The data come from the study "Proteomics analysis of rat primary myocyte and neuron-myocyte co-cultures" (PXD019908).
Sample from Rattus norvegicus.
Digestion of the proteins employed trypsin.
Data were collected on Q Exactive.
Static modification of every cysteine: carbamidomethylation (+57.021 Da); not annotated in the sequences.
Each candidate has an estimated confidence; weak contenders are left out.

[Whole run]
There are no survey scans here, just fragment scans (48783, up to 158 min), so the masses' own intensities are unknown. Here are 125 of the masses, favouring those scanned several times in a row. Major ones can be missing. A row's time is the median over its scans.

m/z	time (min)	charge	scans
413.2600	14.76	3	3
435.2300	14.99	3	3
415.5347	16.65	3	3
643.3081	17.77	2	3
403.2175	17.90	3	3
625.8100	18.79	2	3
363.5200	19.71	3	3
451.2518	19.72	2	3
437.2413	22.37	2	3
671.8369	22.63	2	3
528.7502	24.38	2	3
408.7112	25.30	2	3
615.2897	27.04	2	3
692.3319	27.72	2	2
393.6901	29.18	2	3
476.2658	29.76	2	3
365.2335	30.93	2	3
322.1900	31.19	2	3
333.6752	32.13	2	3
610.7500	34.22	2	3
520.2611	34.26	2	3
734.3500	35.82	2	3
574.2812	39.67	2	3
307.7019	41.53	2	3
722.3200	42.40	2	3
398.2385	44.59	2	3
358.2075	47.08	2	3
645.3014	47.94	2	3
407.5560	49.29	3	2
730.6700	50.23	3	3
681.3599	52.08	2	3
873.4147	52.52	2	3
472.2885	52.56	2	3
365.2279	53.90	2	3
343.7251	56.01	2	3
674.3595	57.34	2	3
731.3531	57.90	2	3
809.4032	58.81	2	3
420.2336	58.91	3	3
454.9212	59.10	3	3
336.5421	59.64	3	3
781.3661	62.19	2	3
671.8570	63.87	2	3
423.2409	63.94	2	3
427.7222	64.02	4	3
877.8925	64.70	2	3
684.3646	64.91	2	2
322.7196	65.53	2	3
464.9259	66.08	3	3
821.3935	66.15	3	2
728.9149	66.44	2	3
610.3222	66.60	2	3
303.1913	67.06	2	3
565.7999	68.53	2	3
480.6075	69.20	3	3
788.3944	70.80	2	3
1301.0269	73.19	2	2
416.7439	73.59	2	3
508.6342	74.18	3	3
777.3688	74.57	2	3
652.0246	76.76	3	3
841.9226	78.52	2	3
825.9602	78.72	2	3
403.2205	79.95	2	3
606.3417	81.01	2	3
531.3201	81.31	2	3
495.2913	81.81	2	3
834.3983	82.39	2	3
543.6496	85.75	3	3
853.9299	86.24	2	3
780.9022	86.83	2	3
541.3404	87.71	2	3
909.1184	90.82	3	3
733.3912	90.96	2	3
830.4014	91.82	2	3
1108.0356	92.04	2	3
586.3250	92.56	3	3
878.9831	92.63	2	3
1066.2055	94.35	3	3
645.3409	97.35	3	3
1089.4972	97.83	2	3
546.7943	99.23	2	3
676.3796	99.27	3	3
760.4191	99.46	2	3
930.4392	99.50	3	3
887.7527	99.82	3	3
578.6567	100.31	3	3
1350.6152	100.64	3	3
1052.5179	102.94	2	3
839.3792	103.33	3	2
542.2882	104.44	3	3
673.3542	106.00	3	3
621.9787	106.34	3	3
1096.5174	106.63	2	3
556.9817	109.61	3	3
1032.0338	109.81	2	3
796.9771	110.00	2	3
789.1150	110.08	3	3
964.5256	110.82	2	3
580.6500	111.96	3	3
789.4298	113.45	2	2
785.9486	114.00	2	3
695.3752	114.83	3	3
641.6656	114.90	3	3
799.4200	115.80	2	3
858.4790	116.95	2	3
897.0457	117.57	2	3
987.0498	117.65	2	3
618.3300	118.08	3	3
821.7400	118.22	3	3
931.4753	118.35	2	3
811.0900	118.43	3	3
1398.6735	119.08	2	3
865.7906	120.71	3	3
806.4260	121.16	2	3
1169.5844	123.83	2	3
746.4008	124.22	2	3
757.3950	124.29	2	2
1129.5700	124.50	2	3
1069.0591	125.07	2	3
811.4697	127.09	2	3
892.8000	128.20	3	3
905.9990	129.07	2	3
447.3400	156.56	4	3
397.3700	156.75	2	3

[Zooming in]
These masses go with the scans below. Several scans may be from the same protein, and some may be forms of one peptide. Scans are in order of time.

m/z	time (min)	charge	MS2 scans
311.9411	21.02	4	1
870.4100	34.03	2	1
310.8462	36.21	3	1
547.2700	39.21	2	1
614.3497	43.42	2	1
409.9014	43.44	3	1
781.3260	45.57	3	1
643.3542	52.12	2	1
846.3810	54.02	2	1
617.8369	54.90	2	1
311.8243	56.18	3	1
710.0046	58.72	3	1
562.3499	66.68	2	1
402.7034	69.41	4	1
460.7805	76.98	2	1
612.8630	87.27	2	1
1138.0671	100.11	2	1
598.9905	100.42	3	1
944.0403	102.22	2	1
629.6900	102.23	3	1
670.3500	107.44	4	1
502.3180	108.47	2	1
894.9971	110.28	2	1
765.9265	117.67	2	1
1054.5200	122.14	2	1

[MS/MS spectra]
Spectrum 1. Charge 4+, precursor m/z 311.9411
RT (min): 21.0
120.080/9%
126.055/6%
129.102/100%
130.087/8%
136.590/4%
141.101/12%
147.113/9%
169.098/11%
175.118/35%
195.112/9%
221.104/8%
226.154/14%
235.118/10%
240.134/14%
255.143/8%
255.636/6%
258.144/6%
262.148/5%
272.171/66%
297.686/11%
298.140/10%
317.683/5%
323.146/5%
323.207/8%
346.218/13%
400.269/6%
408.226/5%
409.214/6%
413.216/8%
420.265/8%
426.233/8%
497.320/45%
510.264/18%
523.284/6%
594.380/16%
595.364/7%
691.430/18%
Match: KPAEKPPPKPR
Probability correct: 99%
Identified fragments: 175.118 y_1, 272.171 y_2, 136.590 y_2++, 400.269 y_3, 497.320 y_4, 594.380 y_5, 297.686 y_5++, 691.430 y_6, 346.218 y_6++, 226.154 b_2, 426.233 b_4, 255.143 y_2-NH3, 408.226 b_4-H2O, 409.214 b_4-NH3, 317.683 b_6-NH3++, 141.101 internal PA-CO, 169.098 internal PA, 195.112 internal PP, 240.134 internal EK-H2O, 258.144 internal EK, 298.140 internal PAE, 323.207 internal KPP

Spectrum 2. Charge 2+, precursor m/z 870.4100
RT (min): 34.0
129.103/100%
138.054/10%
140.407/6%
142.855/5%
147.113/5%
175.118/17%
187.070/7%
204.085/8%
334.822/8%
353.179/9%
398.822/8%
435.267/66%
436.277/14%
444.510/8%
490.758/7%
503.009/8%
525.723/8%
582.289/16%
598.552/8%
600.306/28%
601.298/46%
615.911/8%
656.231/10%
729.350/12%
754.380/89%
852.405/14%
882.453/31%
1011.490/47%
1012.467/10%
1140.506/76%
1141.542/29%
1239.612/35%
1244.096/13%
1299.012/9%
Match: ADGEKVEEQPGEQAPR
Probability correct: 99%
Identified fragments: 175.118 y_1, 754.380 y_7, 882.453 y_8, 1011.490 y_9, 1239.612 y_11, 187.070 b_2, 600.306 b_6, 729.350 b_7, 1140.506 b_11, 582.289 b_6-H2O

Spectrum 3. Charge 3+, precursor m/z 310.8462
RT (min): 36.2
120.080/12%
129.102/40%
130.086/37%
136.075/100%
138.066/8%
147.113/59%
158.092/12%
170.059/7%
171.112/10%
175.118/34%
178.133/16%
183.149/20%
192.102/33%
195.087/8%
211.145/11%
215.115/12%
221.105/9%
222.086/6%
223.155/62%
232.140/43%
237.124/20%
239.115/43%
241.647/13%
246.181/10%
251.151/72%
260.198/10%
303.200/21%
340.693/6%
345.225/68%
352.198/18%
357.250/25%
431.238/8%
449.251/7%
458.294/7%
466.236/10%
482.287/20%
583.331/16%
Match: HLPTHIGR
Probability correct: 99%
Identified fragments: 175.118 y_1, 232.140 y_2, 345.225 y_3, 482.287 y_4, 241.647 y_4++, 583.331 y_5, 340.693 y_6++, 251.151 b_2, 449.251 b_4, 158.092 y_1-NH3, 215.115 y_2-NH3, 431.238 b_4-H2O, 223.155 a_2, 171.112 internal IG, 183.149 internal LP-CO, 211.145 internal LP, 221.105 internal TH-H2O, 239.115 internal TH, 352.198 internal THI

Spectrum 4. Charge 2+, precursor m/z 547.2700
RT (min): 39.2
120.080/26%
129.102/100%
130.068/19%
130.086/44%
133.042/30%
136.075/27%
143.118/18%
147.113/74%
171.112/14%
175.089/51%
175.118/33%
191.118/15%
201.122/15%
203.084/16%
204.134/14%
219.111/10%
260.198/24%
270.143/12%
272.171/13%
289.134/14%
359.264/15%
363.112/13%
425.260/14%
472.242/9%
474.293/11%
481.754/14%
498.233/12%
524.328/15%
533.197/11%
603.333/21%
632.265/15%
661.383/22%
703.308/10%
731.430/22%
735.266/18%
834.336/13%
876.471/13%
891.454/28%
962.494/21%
Match: MACKEDVLK
Probability correct: 99%
Identified fragments: 147.113 y_1, 260.198 y_2, 359.264 y_3, 474.293 y_4, 603.333 y_5, 731.430 y_6, 891.454 y_7, 962.494 y_8, 481.754 y_8++, 203.084 b_2, 363.112 b_3, 735.266 b_6, 834.336 b_7, 129.102 y_1-H2O, 130.086 y_1-NH3, 175.089 a_2, 289.134 internal CK, 472.242 internal KEDV, 533.197 internal CKED, 133.042 Imm-C(cam)

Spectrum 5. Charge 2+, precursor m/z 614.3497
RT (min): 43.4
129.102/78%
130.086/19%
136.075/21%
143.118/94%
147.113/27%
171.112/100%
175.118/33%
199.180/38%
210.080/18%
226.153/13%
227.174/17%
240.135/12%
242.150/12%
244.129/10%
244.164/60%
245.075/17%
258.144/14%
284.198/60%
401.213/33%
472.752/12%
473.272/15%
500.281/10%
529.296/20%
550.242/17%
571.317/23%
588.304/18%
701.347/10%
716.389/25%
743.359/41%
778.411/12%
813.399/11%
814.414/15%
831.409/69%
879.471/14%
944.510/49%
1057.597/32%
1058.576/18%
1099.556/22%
Match: AVLIDKDQTPK
Probability correct: 99%
Identified fragments: 147.113 y_1, 244.164 y_2, 473.272 y_4, 588.304 y_5, 716.389 y_6, 831.409 y_7, 944.510 y_8, 472.752 y_8++, 1057.597 y_9, 529.296 y_9++, 171.112 b_2, 284.198 b_3, 129.102 y_1-H2O, 130.086 y_1-NH3, 226.153 y_2-H2O, 813.399 y_7-H2O, 143.118 a_2, 199.180 internal LI-CO, 227.174 internal LI, 244.129 internal DK

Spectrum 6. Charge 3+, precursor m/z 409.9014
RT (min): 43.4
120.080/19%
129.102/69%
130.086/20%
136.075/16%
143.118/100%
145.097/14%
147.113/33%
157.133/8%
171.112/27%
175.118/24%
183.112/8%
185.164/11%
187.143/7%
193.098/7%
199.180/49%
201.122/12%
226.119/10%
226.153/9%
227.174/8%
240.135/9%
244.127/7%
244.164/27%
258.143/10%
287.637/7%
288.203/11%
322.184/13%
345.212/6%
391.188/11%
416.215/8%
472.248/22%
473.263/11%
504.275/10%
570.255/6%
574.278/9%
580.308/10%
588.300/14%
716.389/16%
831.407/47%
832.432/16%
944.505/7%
The same neutral mass as scan 5, at another charge and at about the same time. Shared peaks include scan 5's b_2, y_1, y_2, y_4, y_5, y_6, y_7 and y_8.
Match: AVLIDKDQTPK
Probability correct: 99%
Identified fragments: 147.113 y_1, 244.164 y_2, 345.212 y_3, 473.263 y_4, 588.300 y_5, 716.389 y_6, 831.407 y_7, 416.215 y_7++, 944.505 y_8, 171.112 b_2, 129.102 y_1-H2O, 130.086 y_1-NH3, 226.153 y_2-H2O, 143.118 a_2, 199.180 internal LI-CO, 227.174 internal LI, 244.127 internal DK

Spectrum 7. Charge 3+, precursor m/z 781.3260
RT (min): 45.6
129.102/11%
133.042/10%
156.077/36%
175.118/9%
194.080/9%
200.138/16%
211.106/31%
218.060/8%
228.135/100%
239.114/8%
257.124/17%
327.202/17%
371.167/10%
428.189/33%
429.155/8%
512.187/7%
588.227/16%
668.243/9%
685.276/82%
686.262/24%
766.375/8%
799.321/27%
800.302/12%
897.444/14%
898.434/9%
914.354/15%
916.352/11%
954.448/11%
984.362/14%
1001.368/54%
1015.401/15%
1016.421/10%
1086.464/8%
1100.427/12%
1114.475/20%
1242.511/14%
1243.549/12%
Match: VQVTSHNMGCQVSDNPCGNTH
Probability correct: 99%
Identified fragments: 156.077 y_1, 257.124 y_2, 371.167 y_3, 428.189 y_4, 588.227 y_5, 685.276 y_6, 799.321 y_7, 914.354 y_8, 1001.368 y_9, 1100.427 y_10, 228.135 b_2, 327.202 b_3, 766.375 b_7, 954.448 b_9, 1114.475 b_10, 1242.511 b_11, 239.114 y_2-H2O, 668.243 y_6-NH3, 984.362 y_9-NH3, 686.262 y_12-NH3++, 211.106 b_2-NH3, 200.138 a_2, 218.060 internal GC, 429.155 internal NPCG, 133.042 Imm-C(cam)

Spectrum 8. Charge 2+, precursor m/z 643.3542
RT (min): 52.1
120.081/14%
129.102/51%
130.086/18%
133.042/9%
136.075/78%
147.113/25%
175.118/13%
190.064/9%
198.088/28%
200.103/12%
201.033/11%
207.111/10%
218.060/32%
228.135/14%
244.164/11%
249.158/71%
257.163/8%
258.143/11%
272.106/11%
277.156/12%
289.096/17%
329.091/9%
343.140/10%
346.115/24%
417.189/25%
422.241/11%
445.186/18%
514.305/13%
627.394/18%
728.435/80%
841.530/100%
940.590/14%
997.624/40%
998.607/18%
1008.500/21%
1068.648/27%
Match: GCAGVITLNRPK
Probability correct: 99%
Identified fragments: 147.113 y_1, 244.164 y_2, 514.305 y_4, 627.394 y_5, 728.435 y_6, 841.530 y_7, 940.590 y_8, 997.624 y_9, 1068.648 y_10, 218.060 b_2, 289.096 b_3, 346.115 b_4, 445.186 b_5, 129.102 y_1-H2O, 130.086 y_1-NH3, 190.064 a_2, 417.189 a_5, 228.135 internal LN, 133.042 Imm-C(cam)

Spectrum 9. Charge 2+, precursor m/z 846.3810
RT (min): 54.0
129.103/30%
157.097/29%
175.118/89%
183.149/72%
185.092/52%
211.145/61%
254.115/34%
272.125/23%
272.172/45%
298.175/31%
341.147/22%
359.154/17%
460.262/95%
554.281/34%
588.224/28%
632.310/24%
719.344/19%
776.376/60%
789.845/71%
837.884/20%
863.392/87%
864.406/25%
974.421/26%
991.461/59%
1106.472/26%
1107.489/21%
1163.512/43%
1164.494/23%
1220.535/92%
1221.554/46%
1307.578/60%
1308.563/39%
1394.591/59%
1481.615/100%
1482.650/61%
Match: LPSSSGGDQSGSGDWVR
Probability correct: 99%
Identified fragments: 175.118 y_1, 460.262 y_3, 632.310 y_5, 719.344 y_6, 776.376 y_7, 863.392 y_8, 991.461 y_9, 1106.472 y_10, 1163.512 y_11, 1220.535 y_12, 1307.578 y_13, 1394.591 y_14, 1481.615 y_15, 789.845 y_16++, 211.145 b_2, 298.175 b_3, 974.421 y_9-NH3, 183.149 a_2, 837.884 prec-NH3++, 157.097 internal PS-CO, 185.092 internal PS, 254.115 internal PSS-H2O, 272.125 internal PSS, 359.154 internal PSSS

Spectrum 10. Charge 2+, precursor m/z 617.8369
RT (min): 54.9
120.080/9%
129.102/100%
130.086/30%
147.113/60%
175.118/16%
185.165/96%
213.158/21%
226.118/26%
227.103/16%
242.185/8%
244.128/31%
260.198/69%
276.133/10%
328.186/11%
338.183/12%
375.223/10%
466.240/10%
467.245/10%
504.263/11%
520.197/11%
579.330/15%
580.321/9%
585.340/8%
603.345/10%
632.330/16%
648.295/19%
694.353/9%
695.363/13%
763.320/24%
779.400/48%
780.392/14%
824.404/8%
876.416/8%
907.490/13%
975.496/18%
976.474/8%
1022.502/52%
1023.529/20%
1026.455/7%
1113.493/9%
Match: VIN(deam)KM(ox)SPTSLK
Probability correct: 75%
Also possible: VIN(deam)KMSP(ox)TSLK (20%)
The doubt is over which residue is modified.
Identified fragments for the leading candidate: 147.113 y_1, 260.198 y_2, 779.400 y_7, 907.490 y_8, 1022.502 y_9, 213.158 b_2, 328.186 b_3, 975.496 b_9, 129.102 y_1-H2O, 130.086 y_1-NH3, 242.185 y_2-H2O, 185.165 a_2, 244.128 internal N(deam)K

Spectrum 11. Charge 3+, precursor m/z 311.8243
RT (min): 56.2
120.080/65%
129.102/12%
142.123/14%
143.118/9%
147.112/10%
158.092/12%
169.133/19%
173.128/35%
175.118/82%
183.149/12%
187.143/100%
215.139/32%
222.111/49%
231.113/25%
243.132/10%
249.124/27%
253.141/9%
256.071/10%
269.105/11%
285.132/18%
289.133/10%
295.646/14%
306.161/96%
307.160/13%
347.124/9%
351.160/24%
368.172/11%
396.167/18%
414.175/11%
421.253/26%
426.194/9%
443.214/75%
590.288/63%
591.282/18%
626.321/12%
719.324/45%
Match: TIEFHMR
Probability correct: 99%
Identified fragments: 175.118 y_1, 306.161 y_2, 443.214 y_3, 222.111 y_3++, 590.288 y_4, 295.646 y_4++, 719.324 y_5, 215.139 b_2, 158.092 y_1-NH3, 289.133 y_2-NH3, 426.194 y_3-NH3, 351.160 y_5-H2O++, 187.143 a_2, 243.132 internal IE, 269.105 internal HM, 285.132 internal FH, 396.167 internal EFH-H2O, 414.175 internal EFH, 120.080 Imm-F

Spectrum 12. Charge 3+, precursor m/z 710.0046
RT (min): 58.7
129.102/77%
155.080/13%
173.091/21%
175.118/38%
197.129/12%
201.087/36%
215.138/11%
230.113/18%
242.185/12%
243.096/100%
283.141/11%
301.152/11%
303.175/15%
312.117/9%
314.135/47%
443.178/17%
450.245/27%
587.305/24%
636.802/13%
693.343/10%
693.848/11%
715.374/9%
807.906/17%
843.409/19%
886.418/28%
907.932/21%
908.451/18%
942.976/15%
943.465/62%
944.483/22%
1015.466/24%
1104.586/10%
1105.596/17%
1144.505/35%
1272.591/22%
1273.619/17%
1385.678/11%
Match: (ac)-AEAEATQLKEEGNQHFQR
Probability correct: 99%
Identified fragments: 175.118 y_1, 303.175 y_2, 450.245 y_3, 587.305 y_4, 715.374 y_5, 886.418 y_7, 1015.466 y_8, 1144.505 y_9, 1272.591 y_10, 636.802 y_10++, 1385.678 y_11, 693.343 y_11++, 807.906 y_13++, 843.409 y_14++, 907.932 y_15++, 943.465 y_16++, 243.096 b_2, 314.135 b_3, 443.178 b_4, 155.080 internal AT-H2O, 173.091 internal AT, 201.087 internal EA, 230.113 internal TQ, 242.185 internal LK, 693.848 y_11++ M+1

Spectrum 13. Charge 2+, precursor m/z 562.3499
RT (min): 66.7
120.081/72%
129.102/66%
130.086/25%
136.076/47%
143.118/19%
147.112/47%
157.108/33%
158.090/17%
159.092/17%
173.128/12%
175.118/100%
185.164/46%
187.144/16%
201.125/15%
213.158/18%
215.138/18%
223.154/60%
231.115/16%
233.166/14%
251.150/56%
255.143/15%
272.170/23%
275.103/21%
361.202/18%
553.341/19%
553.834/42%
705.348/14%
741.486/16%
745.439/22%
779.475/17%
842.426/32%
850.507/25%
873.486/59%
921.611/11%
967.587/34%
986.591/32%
Match: RPELVLAAVR
Probability correct: 99%
Identified fragments: 175.118 y_1, 741.486 y_7, 967.587 y_9, 779.475 b_7, 850.507 b_8, 157.108 y_1-H2O, 158.090 y_1-NH3, 553.341 prec-H2O++, 553.834 prec-NH3++

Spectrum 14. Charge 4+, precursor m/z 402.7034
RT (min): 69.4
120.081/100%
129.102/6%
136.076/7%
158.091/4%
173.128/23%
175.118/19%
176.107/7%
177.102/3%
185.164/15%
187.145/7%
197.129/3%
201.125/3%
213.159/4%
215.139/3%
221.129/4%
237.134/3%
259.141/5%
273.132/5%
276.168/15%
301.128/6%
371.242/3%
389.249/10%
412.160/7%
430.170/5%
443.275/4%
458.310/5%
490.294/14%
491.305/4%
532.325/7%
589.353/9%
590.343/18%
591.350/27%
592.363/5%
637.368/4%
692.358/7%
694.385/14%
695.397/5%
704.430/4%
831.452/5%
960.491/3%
Match: FTVHYEHGFTITR
Probability correct: 99%
Identified fragments: 175.118 y_1, 276.168 y_2, 389.249 y_3, 490.294 y_4, 637.368 y_5, 694.385 y_6, 831.452 y_7, 960.491 y_8, 158.091 y_1-NH3, 259.141 y_2-NH3, 371.242 y_3-H2O, 221.129 a_2, 173.128 internal TV-CO, 187.145 internal TI-CO, 197.129 internal TI-H2O, 201.125 internal TV, 215.139 internal TI, 237.134 internal VH, 273.132 internal HY-CO, 301.128 internal HY, 412.160 internal HYE-H2O, 430.170 internal HYE, 120.081 Imm-F, 136.076 Imm-Y

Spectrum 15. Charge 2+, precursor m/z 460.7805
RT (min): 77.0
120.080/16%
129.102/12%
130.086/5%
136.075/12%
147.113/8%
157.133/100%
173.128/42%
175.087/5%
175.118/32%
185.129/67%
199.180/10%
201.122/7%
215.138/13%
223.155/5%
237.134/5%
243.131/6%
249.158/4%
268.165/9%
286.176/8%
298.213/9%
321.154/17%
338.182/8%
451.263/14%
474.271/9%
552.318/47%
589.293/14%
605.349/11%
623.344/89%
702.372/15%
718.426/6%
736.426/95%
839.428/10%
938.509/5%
Match: ALLATLYR
Probability correct: 99%
Identified fragments: 175.118 y_1, 338.182 y_2, 451.263 y_3, 552.318 y_4, 623.344 y_5, 736.426 y_6, 185.129 b_2, 298.213 b_3, 321.154 y_2-NH3, 605.349 y_5-H2O, 718.426 y_6-H2O, 157.133 a_2, 215.138 internal TL, 268.165 internal LAT-H2O, 286.176 internal LAT, 136.075 Imm-Y

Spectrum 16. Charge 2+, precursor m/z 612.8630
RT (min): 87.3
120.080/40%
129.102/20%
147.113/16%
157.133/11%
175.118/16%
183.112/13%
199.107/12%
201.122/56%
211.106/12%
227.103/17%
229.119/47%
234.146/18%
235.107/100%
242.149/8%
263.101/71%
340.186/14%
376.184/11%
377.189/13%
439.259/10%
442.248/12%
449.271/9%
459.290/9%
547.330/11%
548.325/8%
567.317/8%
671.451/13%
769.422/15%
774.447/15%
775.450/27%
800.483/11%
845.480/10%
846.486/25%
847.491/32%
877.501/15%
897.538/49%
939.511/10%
Match: EVVPELVQLAK
Probability correct: 99%
Identified fragments: 147.113 y_1, 459.290 y_4, 671.451 y_6, 800.483 y_7, 897.538 y_8, 449.271 y_8++, 229.119 b_2, 129.102 y_1-H2O, 211.106 b_2-H2O, 201.122 a_2, 340.186 internal PEL

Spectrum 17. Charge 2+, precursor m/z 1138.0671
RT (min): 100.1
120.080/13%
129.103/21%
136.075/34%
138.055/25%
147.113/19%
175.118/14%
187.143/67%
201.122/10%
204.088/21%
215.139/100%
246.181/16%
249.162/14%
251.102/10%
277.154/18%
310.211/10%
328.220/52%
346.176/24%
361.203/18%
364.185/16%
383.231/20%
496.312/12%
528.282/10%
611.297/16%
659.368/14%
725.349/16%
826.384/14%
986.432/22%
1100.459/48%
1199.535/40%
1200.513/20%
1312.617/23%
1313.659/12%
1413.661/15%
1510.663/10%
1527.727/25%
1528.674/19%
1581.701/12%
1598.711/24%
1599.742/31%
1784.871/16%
Match: TILYSVANTLVNCTNSYDVK
Probability correct: 99%
Identified fragments: 147.113 y_1, 246.181 y_2, 361.203 y_3, 611.297 y_5, 725.349 y_6, 826.384 y_7, 986.432 y_8, 1100.459 y_9, 1199.535 y_10, 1312.617 y_11, 1413.661 y_12, 1527.727 y_13, 1784.871 y_16, 215.139 b_2, 328.220 b_3, 129.103 y_1-H2O, 1510.663 y_13-NH3, 1581.701 y_14-NH3, 310.211 b_3-H2O, 659.368 b_6-H2O, 187.143 a_2, 249.162 internal LY-CO, 251.102 internal YS, 277.154 internal LY, 346.176 internal LYS-H2O, 364.185 internal LYS, 136.075 Imm-Y

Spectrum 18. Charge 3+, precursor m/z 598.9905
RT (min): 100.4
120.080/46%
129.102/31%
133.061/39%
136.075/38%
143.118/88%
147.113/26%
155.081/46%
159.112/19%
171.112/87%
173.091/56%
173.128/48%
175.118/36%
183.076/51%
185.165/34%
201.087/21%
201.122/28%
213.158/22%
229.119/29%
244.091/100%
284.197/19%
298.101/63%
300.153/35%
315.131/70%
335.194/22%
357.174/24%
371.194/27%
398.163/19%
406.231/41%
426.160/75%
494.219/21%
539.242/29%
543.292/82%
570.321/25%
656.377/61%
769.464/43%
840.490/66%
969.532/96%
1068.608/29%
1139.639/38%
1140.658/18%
Match: EADQLVAVEALIHASTK
Probability correct: 99%
Identified fragments: 147.113 y_1, 335.194 y_3, 406.231 y_4, 543.292 y_5, 656.377 y_6, 769.464 y_7, 840.490 y_8, 969.532 y_9, 1068.608 y_10, 1139.639 y_11, 570.321 y_11++, 201.087 b_2, 129.102 y_1-H2O, 183.076 b_2-H2O, 298.101 b_3-H2O, 426.160 b_4-H2O, 539.242 b_5-H2O, 173.091 a_2, 143.118 internal VA-CO, 171.112 internal VA, 185.165 internal LV-CO, 201.122 internal VE-CO, 213.158 internal LV, 229.119 internal VE, 244.091 internal DQ, 284.197 internal LVA, 315.131 internal ADQ, 371.194 internal AVEA

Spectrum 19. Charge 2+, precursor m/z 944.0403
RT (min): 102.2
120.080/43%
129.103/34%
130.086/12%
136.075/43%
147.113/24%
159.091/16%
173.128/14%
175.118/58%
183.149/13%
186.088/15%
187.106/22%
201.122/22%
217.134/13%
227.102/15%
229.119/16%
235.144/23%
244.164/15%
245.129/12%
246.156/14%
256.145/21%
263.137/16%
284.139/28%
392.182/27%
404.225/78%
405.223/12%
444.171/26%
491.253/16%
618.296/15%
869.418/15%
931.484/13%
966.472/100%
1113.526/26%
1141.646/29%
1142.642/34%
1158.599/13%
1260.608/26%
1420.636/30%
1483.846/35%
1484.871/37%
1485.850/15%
Match: VYEVVRPLVSLLDTQR
Probability correct: 90%
Identified fragments: 175.118 y_1, 404.225 y_3, 1141.646 y_10, 263.137 b_2, 392.182 b_3, 491.253 b_4, 1142.642 b_10, 1483.846 b_13, 245.129 b_2-H2O, 235.144 a_2, 136.075 Imm-Y

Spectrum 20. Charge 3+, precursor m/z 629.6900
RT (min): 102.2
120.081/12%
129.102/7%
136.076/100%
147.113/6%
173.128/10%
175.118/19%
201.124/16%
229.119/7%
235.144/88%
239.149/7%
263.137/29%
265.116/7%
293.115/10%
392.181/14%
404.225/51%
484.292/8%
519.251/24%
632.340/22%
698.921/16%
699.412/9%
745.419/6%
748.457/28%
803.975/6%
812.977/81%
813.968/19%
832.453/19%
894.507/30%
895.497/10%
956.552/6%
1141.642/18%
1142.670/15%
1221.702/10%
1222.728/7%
The same neutral mass as scan 19, at another charge and at about the same time. Shared peaks include that scan's b_2, b_3, y_1, y_3 and y_10.
Match: VYEVVRPLVSLLDTQR
Probability correct: 99%
Identified fragments: 175.118 y_1, 404.225 y_3, 519.251 y_4, 632.340 y_5, 745.419 y_6, 832.453 y_7, 1141.642 y_10, 698.921 y_12++, 748.457 y_13++, 812.977 y_14++, 894.507 y_15++, 263.137 b_2, 392.181 b_3, 956.552 b_8, 1142.670 b_10, 803.975 y_14-H2O++, 235.144 a_2, 173.128 internal SL-CO, 201.124 internal SL, 229.119 internal EV, 265.116 internal YE-CO, 293.115 internal YE, 136.076 Imm-Y

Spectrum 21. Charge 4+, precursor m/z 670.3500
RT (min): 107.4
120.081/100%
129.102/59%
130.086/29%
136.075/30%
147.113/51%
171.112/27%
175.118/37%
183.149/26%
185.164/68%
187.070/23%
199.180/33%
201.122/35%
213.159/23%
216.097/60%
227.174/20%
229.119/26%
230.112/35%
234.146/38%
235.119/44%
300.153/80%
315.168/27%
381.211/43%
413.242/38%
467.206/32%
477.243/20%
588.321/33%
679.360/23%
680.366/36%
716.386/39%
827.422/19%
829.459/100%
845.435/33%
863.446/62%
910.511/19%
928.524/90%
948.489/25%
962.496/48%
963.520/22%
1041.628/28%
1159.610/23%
Match: LVPHMTPSVVETQVTQHLEAVFSK isolated at M+1
Probability correct: 50%
Also possible: LVPHMTPSVVETQ(deam)VTQHLEAVFSK (35%)
Deamidation and a 13C precursor both add about 1 Da.
Identified fragments for the leading candidate: 147.113 y_1, 234.146 y_2, 381.211 y_3, 680.366 y_6, 1159.610 y_10, 213.159 b_2, 679.360 b_6, 863.446 b_8, 962.496 b_9, 129.102 y_1-H2O, 130.086 y_1-NH3, 845.435 b_8-H2O, 185.164 a_2, 300.153 internal EAV, 413.242 internal LEAV, 467.206 internal PHMT, 120.081 Imm-F

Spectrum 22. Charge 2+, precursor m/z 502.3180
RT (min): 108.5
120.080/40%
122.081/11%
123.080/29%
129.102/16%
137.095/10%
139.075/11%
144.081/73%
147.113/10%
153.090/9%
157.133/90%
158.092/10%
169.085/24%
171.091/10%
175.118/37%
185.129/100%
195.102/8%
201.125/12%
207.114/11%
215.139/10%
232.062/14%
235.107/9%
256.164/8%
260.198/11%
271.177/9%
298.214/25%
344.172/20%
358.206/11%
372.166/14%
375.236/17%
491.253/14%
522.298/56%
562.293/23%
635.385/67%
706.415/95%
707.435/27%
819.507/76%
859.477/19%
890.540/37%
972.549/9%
Match: LALALFSLR
Probability correct: 99%
Identified fragments: 175.118 y_1, 375.236 y_3, 522.298 y_4, 635.385 y_5, 706.415 y_6, 819.507 y_7, 890.540 y_8, 185.129 b_2, 298.214 b_3, 158.092 y_1-NH3, 271.177 y_2-NH3, 358.206 y_3-NH3, 157.133 a_2, 201.125 internal SL, 207.114 internal FS-CO, 235.107 internal FS, 256.164 internal ALA, 120.080 Imm-F

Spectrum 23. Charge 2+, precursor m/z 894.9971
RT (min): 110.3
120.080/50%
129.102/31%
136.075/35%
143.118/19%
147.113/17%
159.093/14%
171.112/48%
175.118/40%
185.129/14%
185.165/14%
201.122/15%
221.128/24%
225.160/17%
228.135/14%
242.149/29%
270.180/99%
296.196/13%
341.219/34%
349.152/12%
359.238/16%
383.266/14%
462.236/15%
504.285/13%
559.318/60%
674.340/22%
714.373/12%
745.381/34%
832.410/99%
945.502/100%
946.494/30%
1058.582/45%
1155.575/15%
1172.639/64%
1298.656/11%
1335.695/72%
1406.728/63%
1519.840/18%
Match: GLVIAYNLLSADAELAR
Probability correct: 99%
Identified fragments: 175.118 y_1, 359.238 y_3, 559.318 y_5, 674.340 y_6, 745.381 y_7, 832.410 y_8, 945.502 y_9, 1058.582 y_10, 1172.639 y_11, 1335.695 y_12, 1406.728 y_13, 1519.840 y_14, 171.112 b_2, 270.180 b_3, 383.266 b_4, 714.373 b_7-NH3, 143.118 a_2, 185.129 internal IA, 201.122 internal LS, 228.135 internal NL, 341.219 internal NLL, 349.152 internal AYN, 462.236 internal IAYN, 136.075 Imm-Y

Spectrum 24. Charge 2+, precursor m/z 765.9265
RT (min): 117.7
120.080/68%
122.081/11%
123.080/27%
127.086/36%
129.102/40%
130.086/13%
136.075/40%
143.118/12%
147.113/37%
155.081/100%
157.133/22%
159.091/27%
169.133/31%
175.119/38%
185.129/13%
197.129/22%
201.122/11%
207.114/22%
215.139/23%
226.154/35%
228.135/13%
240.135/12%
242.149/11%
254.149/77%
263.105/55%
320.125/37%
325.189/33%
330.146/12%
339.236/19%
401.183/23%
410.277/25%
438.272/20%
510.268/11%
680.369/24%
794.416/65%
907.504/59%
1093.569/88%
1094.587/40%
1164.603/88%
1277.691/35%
Match: GPVLAWINAVSTFR
Probability correct: 99%
Identified fragments: 175.119 y_1, 510.268 y_4, 680.369 y_6, 794.416 y_7, 907.504 y_8, 1093.569 y_9, 1164.603 y_10, 1277.691 y_11, 155.081 b_2, 254.149 b_3, 438.272 b_5, 127.086 a_2, 226.154 a_3, 410.277 a_5, 157.133 internal LA-CO, 169.133 internal PV-CO, 185.129 internal LA, 197.129 internal PV, 228.135 internal IN, 120.080 Imm-F, 159.091 Imm-W

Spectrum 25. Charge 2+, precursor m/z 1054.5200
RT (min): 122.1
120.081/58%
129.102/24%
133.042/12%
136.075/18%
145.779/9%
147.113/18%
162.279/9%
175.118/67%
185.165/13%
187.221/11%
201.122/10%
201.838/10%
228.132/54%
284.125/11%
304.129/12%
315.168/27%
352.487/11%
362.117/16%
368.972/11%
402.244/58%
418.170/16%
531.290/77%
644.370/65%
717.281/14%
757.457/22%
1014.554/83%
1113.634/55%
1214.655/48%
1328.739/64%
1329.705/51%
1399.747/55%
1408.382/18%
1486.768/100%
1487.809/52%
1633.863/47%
Match: INSCFSANTVEQILENLR
Probability correct: 99%
Identified fragments: 175.118 y_1, 402.244 y_3, 531.290 y_4, 644.370 y_5, 757.457 y_6, 1014.554 y_8, 1113.634 y_9, 1214.655 y_10, 1328.739 y_11, 1399.747 y_12, 1486.768 y_13, 1633.863 y_14, 228.132 b_2, 315.168 b_3, 201.122 internal TV, 120.081 Imm-F, 133.042 Imm-C(cam)

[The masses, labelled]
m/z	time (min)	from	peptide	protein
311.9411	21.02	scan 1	KPAEKPPPKPR	Hdgfl2
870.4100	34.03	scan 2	ADGEKVEEQPGEQAPR	Hdgfl2
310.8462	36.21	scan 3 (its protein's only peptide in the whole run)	HLPTHIGR	Rsl1d1 (rests on one peptide)
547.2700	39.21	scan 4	MACKEDVLK	Glg1
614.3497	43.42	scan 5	AVLIDKDQTPK	Hibch
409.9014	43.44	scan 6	AVLIDKDQTPK	Hibch
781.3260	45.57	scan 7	VQVTSHNMGCQVSDNPCGNTH	Sgcb
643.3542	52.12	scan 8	GCAGVITLNRPK	Hibch
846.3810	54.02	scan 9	LPSSSGGDQSGSGDWVR	Sgcb
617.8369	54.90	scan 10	VIN(deam)KM(ox)SPTSLK (site uncertain)	Hibch
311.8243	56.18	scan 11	TIEFHMR	Sgcb
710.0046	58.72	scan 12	(ac)-AEAEATQLKEEGNQHFQR	Unc45b
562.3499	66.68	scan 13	RPELVLAAVR	Unc45b
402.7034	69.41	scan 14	FTVHYEHGFTITR	Sntb2
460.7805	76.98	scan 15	ALLATLYR	Unc45b
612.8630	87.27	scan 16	EVVPELVQLAK	Unc45b
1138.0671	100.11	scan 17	TILYSVANTLVNCTNSYDVK	Unc45b
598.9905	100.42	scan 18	EADQLVAVEALIHASTK	Unc45b
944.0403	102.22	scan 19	VYEVVRPLVSLLDTQR	Unc45b
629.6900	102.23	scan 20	VYEVVRPLVSLLDTQR	Unc45b
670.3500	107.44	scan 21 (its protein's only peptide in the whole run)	LVPHMTPSVVETQVTQHLEAVFSK isolated at M+1 (uncertain)	Cndp1 (rests on one peptide)
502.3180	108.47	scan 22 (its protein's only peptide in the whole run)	LALALFSLR	Dhrsx (rests on one peptide)
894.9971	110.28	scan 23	GLVIAYNLLSADAELAR	Unc45b
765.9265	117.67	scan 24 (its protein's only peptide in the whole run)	GPVLAWINAVSTFR	Cndp1 (rests on one peptide)
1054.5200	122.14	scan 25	INSCFSANTVEQILENLR	Hibch

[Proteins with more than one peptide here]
- Scans 1 and 2: 2 peptides of Hepatoma-derived growth factor-related protein 2 (Hdgfl2, Q925G1). These scans cover residues 280-290 and 567-582 of its 669 residues.
- Scans 5, 6, 8, 10 and 25: 4 peptides of 3-hydroxyisobutyryl-CoA hydrolase, mitochondrial (Hibch, Q5XIE6). These scans cover residues 43-54, 267-284, 297-307 and 347-357 of its 385 residues.
- Scans 7, 9 and 11: 3 peptides of Beta-sarcoglycan (Sgcb, A0ABK0L580). These scans cover residues 301-307, 331-347 and 361-381 of its 381 residues.
- Scans 12, 13, 15, 16, 17, 18, 19, 20 and 23: 8 peptides of Protein unc-45 homolog B (Unc45b, D4A8U9). These scans cover residues 2-19, 40-47, 192-201, 435-451, 568-598, 714-729 and 866-882 of its 929 residues.
- Scans 21 and 24: 2 peptides of Beta-Ala-His dipeptidase (Cndp1, Q66HG3). These scans cover residues 143-156 and 352-375 of its 492 residues.